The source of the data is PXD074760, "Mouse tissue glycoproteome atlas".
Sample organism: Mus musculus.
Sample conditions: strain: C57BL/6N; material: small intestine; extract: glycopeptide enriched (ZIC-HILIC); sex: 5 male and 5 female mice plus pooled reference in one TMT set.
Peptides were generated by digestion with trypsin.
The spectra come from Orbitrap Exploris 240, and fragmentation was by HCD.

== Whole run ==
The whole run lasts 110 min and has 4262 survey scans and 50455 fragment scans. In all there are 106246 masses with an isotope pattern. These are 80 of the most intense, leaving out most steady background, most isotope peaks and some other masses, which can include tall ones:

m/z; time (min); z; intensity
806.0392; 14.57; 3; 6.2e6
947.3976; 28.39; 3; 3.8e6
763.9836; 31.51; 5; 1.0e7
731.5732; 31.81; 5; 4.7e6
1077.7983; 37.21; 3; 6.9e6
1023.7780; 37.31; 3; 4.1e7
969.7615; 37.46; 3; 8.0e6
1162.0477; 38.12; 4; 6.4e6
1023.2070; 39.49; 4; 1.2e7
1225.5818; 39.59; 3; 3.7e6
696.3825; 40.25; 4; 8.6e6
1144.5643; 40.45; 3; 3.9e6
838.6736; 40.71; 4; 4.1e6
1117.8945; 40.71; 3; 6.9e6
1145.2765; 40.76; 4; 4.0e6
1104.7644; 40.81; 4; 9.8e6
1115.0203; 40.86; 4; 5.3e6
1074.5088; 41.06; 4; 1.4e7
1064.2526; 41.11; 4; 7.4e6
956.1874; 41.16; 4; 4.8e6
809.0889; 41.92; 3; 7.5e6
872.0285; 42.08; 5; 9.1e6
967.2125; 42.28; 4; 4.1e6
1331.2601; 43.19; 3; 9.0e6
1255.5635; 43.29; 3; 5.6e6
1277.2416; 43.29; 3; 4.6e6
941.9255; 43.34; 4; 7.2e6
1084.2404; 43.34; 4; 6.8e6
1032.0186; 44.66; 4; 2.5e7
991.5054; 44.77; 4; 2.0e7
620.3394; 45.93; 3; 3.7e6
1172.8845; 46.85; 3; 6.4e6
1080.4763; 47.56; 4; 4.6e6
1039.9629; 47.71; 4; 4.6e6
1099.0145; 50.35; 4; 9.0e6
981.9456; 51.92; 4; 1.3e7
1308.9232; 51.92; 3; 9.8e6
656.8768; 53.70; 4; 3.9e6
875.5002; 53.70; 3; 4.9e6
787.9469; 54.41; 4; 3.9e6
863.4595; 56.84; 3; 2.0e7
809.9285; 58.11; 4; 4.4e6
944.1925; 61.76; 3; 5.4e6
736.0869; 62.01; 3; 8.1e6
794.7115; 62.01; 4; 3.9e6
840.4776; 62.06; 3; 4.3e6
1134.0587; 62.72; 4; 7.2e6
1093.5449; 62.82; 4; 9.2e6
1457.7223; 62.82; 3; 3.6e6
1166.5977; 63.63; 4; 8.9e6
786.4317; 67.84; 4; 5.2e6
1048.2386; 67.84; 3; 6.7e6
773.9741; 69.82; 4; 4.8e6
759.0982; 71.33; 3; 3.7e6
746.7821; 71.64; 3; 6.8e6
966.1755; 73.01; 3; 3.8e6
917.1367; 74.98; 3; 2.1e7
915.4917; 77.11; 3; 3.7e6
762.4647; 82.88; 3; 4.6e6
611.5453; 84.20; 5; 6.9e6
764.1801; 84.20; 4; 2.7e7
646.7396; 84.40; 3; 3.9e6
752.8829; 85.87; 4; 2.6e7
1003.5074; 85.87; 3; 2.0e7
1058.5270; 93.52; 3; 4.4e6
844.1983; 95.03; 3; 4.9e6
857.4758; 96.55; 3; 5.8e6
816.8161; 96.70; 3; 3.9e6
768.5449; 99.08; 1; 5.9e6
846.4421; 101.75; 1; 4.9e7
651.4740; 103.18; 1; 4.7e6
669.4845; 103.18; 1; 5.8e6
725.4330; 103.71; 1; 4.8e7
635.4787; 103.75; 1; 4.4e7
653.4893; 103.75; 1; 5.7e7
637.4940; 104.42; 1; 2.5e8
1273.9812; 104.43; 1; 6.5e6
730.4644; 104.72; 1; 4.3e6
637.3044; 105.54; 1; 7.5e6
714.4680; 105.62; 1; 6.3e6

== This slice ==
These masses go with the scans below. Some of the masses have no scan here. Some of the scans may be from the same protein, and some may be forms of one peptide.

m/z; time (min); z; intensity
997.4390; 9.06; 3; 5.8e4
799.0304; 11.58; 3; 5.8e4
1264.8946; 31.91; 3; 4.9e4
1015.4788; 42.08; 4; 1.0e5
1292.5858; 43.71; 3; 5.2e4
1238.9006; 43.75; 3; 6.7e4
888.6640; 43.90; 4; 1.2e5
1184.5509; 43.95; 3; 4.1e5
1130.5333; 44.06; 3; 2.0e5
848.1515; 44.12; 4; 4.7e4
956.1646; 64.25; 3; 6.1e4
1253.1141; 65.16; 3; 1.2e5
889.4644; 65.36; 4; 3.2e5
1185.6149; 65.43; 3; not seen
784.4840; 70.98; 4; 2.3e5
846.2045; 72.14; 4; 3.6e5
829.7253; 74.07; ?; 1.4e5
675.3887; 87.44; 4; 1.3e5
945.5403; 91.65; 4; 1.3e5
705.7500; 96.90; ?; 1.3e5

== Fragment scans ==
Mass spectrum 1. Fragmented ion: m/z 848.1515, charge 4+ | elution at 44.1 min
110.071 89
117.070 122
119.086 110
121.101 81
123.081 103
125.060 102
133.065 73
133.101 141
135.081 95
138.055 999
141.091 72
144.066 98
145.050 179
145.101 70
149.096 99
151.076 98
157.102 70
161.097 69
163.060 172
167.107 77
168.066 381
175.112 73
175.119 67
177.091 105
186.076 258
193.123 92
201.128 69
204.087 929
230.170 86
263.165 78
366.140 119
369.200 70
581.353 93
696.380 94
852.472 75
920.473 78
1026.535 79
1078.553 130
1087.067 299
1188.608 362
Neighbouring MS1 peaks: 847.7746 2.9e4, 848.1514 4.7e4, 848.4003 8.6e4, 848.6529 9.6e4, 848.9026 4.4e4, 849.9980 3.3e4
Peptide call: [TMT6plex]-TQLTC[Carbamidomethyl]SLNSSGVDIVGHR plus an N-glycan near 1216 Da; its composition is open (confidence 90%)
Peaks accounted for: y1 (175.12), y3 (369.20), y5 (581.35), y6 (696.38), y8 (852.47), y10 (1026.54), b6 (920.47), oxonium HexNAc fragment (138.06), oxonium HexNAc fragment (144.07), oxonium HexNAc-2H2O (168.07), oxonium HexNAc-H2O (186.08), oxonium HexNAc (204.09), oxonium HexHexNAc (366.14), Y0++ (1087.07), Y1++ (1188.61), immonium H (110.07), whole tag (230.17)

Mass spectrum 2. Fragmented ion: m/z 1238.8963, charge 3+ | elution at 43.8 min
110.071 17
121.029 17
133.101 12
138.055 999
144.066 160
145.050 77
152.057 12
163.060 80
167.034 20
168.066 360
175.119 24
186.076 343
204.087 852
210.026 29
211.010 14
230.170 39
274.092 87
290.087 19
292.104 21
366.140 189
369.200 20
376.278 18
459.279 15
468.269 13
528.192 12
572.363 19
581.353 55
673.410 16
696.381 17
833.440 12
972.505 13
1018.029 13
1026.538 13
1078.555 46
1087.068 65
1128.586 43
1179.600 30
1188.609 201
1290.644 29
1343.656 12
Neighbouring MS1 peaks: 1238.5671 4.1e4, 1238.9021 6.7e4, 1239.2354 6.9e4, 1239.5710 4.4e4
Peptide call: [TMT6plex]-TQLTC[Carbamidomethyl]SLNSSGVDIVGHR plus an N-glycan near 1541 Da; its composition is open, taking the precursor as the M+1 isotope peak (confidence 90%)
Peaks accounted for: y1 (175.12), y3 (369.20), y4 (468.27), y5 (581.35), y6 (696.38), y10 (1026.54), b2 (459.28), b3 (572.36), b4 (673.41), b5 (833.44), oxonium HexNAc fragment (138.06), oxonium HexNAc fragment (144.07), oxonium HexNAc-2H2O (168.07), oxonium HexNAc-H2O (186.08), oxonium HexNAc (204.09), oxonium HexHexNAc (366.14), oxonium Hex2HexNAc (528.19), Y0++ (1087.07), Y1++ (1188.61), immonium H (110.07), whole tag (230.17)

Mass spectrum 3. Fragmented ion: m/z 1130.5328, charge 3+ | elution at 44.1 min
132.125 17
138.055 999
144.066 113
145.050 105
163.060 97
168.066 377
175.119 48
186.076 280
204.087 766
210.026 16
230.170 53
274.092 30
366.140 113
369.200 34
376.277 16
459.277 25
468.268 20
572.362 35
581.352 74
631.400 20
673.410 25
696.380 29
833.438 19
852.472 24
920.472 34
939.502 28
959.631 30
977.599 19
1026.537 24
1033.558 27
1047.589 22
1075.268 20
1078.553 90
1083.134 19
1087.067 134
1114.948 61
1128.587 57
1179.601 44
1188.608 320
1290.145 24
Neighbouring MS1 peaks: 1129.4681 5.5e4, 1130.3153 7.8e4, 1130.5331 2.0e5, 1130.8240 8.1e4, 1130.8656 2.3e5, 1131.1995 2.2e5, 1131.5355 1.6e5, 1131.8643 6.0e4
Peptide call: [TMT6plex]-TQLTC[Carbamidomethyl]SLNSSGVDIVGHR, glycosylated (about 1216 Da of glycan, composition uncertain) (confidence 90%)
Peaks accounted for: y1 (175.12), y3 (369.20), y4 (468.27), y5 (581.35), y6 (696.38), y8 (852.47), y9 (939.50), y10 (1026.54), b2 (459.28), b3 (572.36), b4 (673.41), b5 (833.44), b6 (920.47), b7 (1033.56), oxonium HexNAc fragment (138.06), oxonium HexNAc fragment (144.07), oxonium HexNAc-2H2O (168.07), oxonium HexNAc-H2O (186.08), oxonium HexNAc (204.09), oxonium HexHexNAc (366.14), Y0++ (1087.07), Y1++ (1188.61), Y2++ (1290.15), whole tag (230.17)

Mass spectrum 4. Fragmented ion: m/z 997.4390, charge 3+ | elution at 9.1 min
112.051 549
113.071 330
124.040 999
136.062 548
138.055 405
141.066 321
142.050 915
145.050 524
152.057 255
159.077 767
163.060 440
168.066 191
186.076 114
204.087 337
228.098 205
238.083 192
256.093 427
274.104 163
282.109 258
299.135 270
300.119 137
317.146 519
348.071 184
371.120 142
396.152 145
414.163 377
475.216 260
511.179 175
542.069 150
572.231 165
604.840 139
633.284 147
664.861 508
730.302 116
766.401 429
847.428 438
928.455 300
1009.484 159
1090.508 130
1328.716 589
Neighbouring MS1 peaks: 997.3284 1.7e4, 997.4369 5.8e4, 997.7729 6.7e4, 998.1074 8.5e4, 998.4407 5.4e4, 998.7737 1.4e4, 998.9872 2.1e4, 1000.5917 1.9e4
Peptide call: no reliable match

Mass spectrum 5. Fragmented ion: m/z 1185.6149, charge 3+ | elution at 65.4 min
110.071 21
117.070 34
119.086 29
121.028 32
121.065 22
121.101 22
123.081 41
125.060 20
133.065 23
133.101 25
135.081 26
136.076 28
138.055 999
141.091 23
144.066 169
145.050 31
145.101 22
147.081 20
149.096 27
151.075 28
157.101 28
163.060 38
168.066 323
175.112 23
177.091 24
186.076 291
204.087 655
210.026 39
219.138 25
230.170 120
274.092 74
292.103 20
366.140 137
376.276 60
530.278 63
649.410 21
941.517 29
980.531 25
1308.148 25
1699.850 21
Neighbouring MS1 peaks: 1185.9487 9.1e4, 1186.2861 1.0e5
Peptide call: [TMT6plex]-GQDLGASVGDTIEK[TMT6plex]EFTYEDYETTAK[TMT6plex] (confidence 60%)
Peaks accounted for: y1 (376.28), y4 (649.41), y6 (941.52), b3 (530.28), immonium Y (136.08), whole tag (230.17)

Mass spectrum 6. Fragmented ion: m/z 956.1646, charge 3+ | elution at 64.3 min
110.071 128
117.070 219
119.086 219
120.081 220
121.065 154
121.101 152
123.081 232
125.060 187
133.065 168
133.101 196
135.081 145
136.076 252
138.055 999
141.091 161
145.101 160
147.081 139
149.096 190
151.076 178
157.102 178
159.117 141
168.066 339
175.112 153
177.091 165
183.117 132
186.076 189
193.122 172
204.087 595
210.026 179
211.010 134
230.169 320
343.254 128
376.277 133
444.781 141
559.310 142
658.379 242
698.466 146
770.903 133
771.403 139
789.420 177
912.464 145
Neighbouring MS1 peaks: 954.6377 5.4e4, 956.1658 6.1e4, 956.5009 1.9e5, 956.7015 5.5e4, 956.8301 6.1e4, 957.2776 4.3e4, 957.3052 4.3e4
Peptide call: [TMT6plex]-AGSNVMQTFTFYASEDK[TMT6plex]LENR (confidence 60%)
Peaks accounted for: y5++ (444.78), b4 (559.31), b5 (658.38), b6 (789.42), b6-H2O (771.40), immonium F (120.08), immonium Y (136.08), whole tag (230.17)

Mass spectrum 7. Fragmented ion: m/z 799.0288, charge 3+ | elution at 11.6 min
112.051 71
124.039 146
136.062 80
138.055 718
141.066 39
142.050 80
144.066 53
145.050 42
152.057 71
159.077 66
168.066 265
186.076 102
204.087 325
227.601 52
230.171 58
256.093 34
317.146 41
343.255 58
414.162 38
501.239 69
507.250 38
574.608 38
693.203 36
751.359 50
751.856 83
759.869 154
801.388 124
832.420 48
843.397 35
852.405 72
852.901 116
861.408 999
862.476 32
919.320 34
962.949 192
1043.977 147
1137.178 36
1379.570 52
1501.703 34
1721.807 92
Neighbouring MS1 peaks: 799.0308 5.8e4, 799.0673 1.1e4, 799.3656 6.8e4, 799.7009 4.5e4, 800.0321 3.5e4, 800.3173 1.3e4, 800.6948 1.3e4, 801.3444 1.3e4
Peptide call: [TMT6plex]-ISQNC[Carbamidomethyl]HNSSSR carrying about 876 Da of N-glycan of unsettled composition (confidence 90%)
Peaks accounted for: b1 (343.26), b5 (832.42), oxonium HexNAc fragment (138.06), oxonium HexNAc fragment (144.07), oxonium HexNAc-2H2O (168.07), oxonium HexNAc-H2O (186.08), oxonium HexNAc (204.09), Y1+++ (574.61), Y0++ (759.87), Y1++ (861.41), Y2++ (962.95), Y3++ (1043.98), Y1 (1721.81), whole tag (230.17)

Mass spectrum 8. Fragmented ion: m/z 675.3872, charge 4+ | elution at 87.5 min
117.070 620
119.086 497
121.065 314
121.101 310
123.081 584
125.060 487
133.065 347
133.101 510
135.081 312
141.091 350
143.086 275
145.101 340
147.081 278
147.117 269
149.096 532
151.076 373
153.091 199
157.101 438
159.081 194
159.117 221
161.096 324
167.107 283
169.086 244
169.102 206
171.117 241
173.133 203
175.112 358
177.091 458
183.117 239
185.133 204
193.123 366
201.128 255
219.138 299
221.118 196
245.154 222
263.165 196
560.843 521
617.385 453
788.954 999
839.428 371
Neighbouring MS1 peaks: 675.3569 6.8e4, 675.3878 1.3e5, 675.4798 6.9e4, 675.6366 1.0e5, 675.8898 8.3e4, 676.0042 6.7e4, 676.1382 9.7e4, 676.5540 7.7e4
Peptide call: [TMT6plex]-AK[TMT6plex]DFSLILDDVAITELSFSR (confidence 60%)
Peaks accounted for: y7 (839.43), b6++ (560.84), b7++ (617.39), b10++ (788.95)

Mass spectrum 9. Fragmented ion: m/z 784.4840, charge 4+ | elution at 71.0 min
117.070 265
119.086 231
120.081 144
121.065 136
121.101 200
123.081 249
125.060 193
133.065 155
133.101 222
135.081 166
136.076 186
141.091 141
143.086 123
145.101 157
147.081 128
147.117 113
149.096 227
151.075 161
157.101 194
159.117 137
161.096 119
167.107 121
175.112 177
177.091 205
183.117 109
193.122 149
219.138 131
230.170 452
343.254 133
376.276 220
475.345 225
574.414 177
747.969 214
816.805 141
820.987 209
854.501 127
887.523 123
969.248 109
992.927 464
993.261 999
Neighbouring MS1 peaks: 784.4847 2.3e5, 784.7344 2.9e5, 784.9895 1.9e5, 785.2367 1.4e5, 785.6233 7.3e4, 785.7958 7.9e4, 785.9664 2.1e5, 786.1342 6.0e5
Peptide call: [TMT6plex]-LYSVSYLLK[TMT6plex]DK[TMT6plex]GEYTLVVK[TMT6plex] (confidence 90%)
Peaks accounted for: y1 (376.28), y2 (475.35), y3 (574.41), y9++ (747.97), b1 (343.25), b10++ (820.99), b15+++ (816.81), b16+++ (854.50), b17+++ (887.52), immonium Y (136.08), whole tag (230.17)

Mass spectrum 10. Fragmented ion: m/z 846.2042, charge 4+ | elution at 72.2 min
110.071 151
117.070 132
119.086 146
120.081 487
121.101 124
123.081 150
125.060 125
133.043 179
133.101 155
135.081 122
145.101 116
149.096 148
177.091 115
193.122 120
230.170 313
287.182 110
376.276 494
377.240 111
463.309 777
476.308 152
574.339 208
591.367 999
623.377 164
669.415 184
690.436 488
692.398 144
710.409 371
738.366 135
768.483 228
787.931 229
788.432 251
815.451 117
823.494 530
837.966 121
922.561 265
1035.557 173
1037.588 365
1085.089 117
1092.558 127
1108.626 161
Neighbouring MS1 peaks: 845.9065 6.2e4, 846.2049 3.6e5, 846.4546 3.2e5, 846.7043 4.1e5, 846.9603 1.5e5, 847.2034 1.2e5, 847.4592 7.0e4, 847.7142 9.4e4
Peptide call: [TMT6plex]-GLNTFLHTSFINVVGVC[Carbamidomethyl]SNPSGLC[Carbamidomethyl]SDK[TMT6plex] (confidence 60%)
Peaks accounted for: y1 (376.28), y4 (738.37), y8 (1092.56), b12++ (787.93), immonium H (110.07), immonium F (120.08), immonium C(cam) (133.04), whole tag (230.17), b12++ 13C (788.43)

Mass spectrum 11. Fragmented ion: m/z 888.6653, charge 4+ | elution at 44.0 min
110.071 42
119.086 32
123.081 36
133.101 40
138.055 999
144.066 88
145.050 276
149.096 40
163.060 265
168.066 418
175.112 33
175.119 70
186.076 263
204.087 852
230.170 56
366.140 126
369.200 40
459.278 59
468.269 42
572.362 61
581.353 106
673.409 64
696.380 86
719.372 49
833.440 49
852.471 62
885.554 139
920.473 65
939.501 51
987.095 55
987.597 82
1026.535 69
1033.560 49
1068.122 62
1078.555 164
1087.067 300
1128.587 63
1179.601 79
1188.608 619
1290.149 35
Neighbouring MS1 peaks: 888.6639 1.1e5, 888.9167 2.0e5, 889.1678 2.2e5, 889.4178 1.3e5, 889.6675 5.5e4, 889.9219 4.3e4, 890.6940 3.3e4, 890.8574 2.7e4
Peptide call: [TMT6plex]-TQLTC[Carbamidomethyl]SLNSSGVDIVGHR carrying about 1379 Da of N-glycan of unsettled composition (confidence 90%)
Peaks accounted for: y1 (175.12), y3 (369.20), y4 (468.27), y5 (581.35), y6 (696.38), y8 (852.47), y9 (939.50), y10 (1026.54), b2 (459.28), b3 (572.36), b4 (673.41), b5 (833.44), b6 (920.47), b7 (1033.56), oxonium HexNAc fragment (138.06), oxonium HexNAc fragment (144.07), oxonium HexNAc-2H2O (168.07), oxonium HexNAc-H2O (186.08), oxonium HexNAc (204.09), oxonium HexHexNAc (366.14), Y0++ (1087.07), Y1++ (1188.61), Y2++ (1290.15), immonium H (110.07), whole tag (230.17)

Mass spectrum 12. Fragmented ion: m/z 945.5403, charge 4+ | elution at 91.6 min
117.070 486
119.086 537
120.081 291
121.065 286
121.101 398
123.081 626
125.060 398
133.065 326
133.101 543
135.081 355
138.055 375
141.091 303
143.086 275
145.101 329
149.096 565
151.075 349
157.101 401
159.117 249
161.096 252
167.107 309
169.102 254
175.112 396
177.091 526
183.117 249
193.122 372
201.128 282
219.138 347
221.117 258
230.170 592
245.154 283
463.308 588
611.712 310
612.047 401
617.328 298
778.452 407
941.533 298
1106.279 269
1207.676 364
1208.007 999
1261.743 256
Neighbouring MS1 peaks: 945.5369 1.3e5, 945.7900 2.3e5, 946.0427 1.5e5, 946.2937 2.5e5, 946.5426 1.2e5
Peptide call: [TMT6plex]-QMQLENVSVALEFLDRESIK[TMT6plex]LVSIDSK[TMT6plex] (confidence 60%)
Peaks accounted for: y2 (463.31), y5 (778.45), y12+++ (611.71), b3 (617.33), b25+++ (1106.28), immonium F (120.08), whole tag (230.17), y12+++ 13C (612.05)

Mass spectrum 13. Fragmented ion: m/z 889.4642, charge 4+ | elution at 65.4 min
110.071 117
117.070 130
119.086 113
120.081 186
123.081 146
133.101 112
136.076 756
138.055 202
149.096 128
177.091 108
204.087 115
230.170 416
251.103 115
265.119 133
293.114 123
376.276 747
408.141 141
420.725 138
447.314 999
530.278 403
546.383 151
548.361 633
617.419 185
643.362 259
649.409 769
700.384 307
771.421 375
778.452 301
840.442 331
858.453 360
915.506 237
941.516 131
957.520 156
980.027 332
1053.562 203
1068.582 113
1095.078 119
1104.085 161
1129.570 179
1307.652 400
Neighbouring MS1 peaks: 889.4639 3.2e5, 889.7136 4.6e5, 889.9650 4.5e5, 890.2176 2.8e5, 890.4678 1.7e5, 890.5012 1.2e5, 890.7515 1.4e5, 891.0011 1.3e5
Peptide call: [TMT6plex]-GQDLGASVGDTIEK[TMT6plex]EFTYEDYETTAK[TMT6plex] (confidence 99%)
Peaks accounted for: y1 (376.28), y2 (447.31), y3 (548.36), y4 (649.41), y5 (778.45), y6 (941.52), b3 (530.28), b4 (643.36), b5 (700.38), b6 (771.42), b7 (858.45), b8 (957.52), b10 (1129.57), b14++ (915.51), b15++ (980.03), b16++ (1053.56), b17++ (1104.09), b20++ (1307.65), b7-H2O (840.44), b17-H2O++ (1095.08), int(TY) (265.12), int(YE) (293.11), int(YED) (408.14), immonium F (120.08), immonium Y (136.08), whole tag (230.17)

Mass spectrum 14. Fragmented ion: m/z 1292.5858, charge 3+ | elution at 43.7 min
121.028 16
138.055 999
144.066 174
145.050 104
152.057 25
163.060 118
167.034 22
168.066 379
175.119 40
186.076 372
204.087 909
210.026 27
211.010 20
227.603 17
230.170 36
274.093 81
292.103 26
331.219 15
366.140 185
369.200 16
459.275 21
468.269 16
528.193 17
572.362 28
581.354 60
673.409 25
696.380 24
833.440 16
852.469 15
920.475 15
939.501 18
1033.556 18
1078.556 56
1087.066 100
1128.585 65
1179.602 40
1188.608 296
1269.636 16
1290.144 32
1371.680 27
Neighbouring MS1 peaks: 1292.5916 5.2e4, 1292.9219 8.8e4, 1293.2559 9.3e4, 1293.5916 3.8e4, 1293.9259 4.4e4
Peptide call: [TMT6plex]-TQLTC[Carbamidomethyl]SLNSSGVDIVGHR with an N-glycan of about 1703 Da, composition not settled (confidence 90%)
Peaks accounted for: y1 (175.12), y3 (369.20), y4 (468.27), y5 (581.35), y6 (696.38), y8 (852.47), y9 (939.50), b1 (331.22), b2 (459.28), b3 (572.36), b4 (673.41), b5 (833.44), b6 (920.48), b7 (1033.56), oxonium HexNAc fragment (138.06), oxonium HexNAc fragment (144.07), oxonium HexNAc-2H2O (168.07), oxonium HexNAc-H2O (186.08), oxonium HexNAc (204.09), oxonium HexHexNAc (366.14), oxonium Hex2HexNAc (528.19), Y0++ (1087.07), Y1++ (1188.61), Y2++ (1290.14), whole tag (230.17)

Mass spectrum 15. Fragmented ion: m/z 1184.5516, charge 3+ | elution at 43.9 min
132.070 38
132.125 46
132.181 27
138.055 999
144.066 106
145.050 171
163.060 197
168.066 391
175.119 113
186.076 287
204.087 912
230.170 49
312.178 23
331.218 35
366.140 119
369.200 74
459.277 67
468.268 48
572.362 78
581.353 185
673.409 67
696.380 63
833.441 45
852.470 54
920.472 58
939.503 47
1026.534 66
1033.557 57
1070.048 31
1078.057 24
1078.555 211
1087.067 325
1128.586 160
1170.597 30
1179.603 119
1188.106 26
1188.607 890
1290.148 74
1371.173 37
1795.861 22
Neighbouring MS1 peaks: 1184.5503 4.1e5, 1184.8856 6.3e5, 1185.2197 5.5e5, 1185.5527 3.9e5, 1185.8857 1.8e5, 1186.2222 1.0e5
Peptide call: [TMT6plex]-TQLTC[Carbamidomethyl]SLNSSGVDIVGHR carrying about 1379 Da of N-glycan of unsettled composition (confidence 90%)
Peaks accounted for: y1 (175.12), y2 (312.18), y3 (369.20), y4 (468.27), y5 (581.35), y6 (696.38), y8 (852.47), y9 (939.50), y10 (1026.53), b1 (331.22), b2 (459.28), b3 (572.36), b4 (673.41), b5 (833.44), b6 (920.47), b7 (1033.56), oxonium HexNAc fragment (138.06), oxonium HexNAc fragment (144.07), oxonium HexNAc-2H2O (168.07), oxonium HexNAc-H2O (186.08), oxonium HexNAc (204.09), oxonium HexHexNAc (366.14), Y0++ (1087.07), Y1++ (1188.61), Y2++ (1290.15), Y3++ (1371.17), whole tag (230.17)

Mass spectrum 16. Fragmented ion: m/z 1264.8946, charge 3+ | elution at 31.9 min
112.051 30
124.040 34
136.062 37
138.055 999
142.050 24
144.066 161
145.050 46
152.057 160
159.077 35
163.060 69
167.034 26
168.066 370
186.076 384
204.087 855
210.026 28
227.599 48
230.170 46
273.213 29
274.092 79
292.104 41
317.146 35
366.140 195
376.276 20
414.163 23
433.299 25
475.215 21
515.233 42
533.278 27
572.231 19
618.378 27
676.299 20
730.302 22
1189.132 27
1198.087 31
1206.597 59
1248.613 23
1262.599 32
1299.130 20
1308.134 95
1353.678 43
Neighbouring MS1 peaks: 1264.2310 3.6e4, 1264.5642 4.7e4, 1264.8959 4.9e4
Peptide call: [TMT6plex]-TSDTGEEEAITNSTEANGK[TMT6plex] plus an N-glycan near 1378 Da; its composition is open, taking the precursor as the M+2 isotope peak (confidence 90%)
Peaks accounted for: y1 (376.28), y2 (433.30), y4 (618.38), b3 (533.28), b10 (1262.60), oxonium HexNAc fragment (138.06), oxonium HexNAc fragment (144.07), oxonium HexNAc-2H2O (168.07), oxonium HexNAc-H2O (186.08), oxonium HexNAc (204.09), oxonium HexHexNAc (366.14), Y0++ (1206.60), Y1++ (1308.13), int(TG) (159.08), whole tag (230.17)

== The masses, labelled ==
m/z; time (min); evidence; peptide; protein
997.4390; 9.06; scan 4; unknown; -
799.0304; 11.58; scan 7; [TMT6plex]-ISQNC[Carbamidomethyl]HNSSSR with an N-glycan of about 876 Da, composition not settled; Ear6
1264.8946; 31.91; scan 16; [TMT6plex]-TSDTGEEEAITNSTEANGK[TMT6plex], glycosylated (about 1378 Da of glycan, composition uncertain), taking the precursor as the M+2 isotope peak; Bsg
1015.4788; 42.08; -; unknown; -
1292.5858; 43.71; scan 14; [TMT6plex]-TQLTC[Carbamidomethyl]SLNSSGVDIVGHR, glycosylated (about 1703 Da of glycan, composition uncertain); Bsg
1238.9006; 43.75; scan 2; [TMT6plex]-TQLTC[Carbamidomethyl]SLNSSGVDIVGHR with an N-glycan of about 1541 Da, composition not settled, taking the precursor as the M+1 isotope peak; Bsg
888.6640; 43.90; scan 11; [TMT6plex]-TQLTC[Carbamidomethyl]SLNSSGVDIVGHR with an N-glycan of about 1379 Da, composition not settled; Bsg
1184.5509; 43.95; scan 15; [TMT6plex]-TQLTC[Carbamidomethyl]SLNSSGVDIVGHR plus an N-glycan near 1379 Da; its composition is open; Bsg
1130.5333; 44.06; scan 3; [TMT6plex]-TQLTC[Carbamidomethyl]SLNSSGVDIVGHR, glycosylated (about 1216 Da of glycan, composition uncertain); Bsg
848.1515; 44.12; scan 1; [TMT6plex]-TQLTC[Carbamidomethyl]SLNSSGVDIVGHR with an N-glycan of about 1216 Da, composition not settled; Bsg
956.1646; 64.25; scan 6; [TMT6plex]-AGSNVMQTFTFYASEDK[TMT6plex]LENR (uncertain); Bhmt, if the peptide is right
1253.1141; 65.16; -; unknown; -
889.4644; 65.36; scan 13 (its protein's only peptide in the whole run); [TMT6plex]-GQDLGASVGDTIEK[TMT6plex]EFTYEDYETTAK[TMT6plex]; Pnp2 (rests on one peptide)
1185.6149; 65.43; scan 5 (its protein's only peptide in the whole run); [TMT6plex]-GQDLGASVGDTIEK[TMT6plex]EFTYEDYETTAK[TMT6plex] (uncertain); Pnp2, if the peptide is right (rests on one peptide)
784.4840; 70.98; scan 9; [TMT6plex]-LYSVSYLLK[TMT6plex]DK[TMT6plex]GEYTLVVK[TMT6plex]; Flna
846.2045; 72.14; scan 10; [TMT6plex]-GLNTFLHTSFINVVGVC[Carbamidomethyl]SNPSGLC[Carbamidomethyl]SDK[TMT6plex] (uncertain); Ear6, if the peptide is right
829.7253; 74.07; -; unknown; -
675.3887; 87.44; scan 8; [TMT6plex]-AK[TMT6plex]DFSLILDDVAITELSFSR (uncertain); Phb2, if the peptide is right
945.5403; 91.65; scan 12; [TMT6plex]-QMQLENVSVALEFLDRESIK[TMT6plex]LVSIDSK[TMT6plex] (uncertain); Flna, if the peptide is right
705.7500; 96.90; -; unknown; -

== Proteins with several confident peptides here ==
- Scans 1, 2, 3, 11, 14, 15 and 16: 2 peptides of Basigin (Bsg, P18572). These scans cover residues 153-170 and 259-277 of its 389 residues.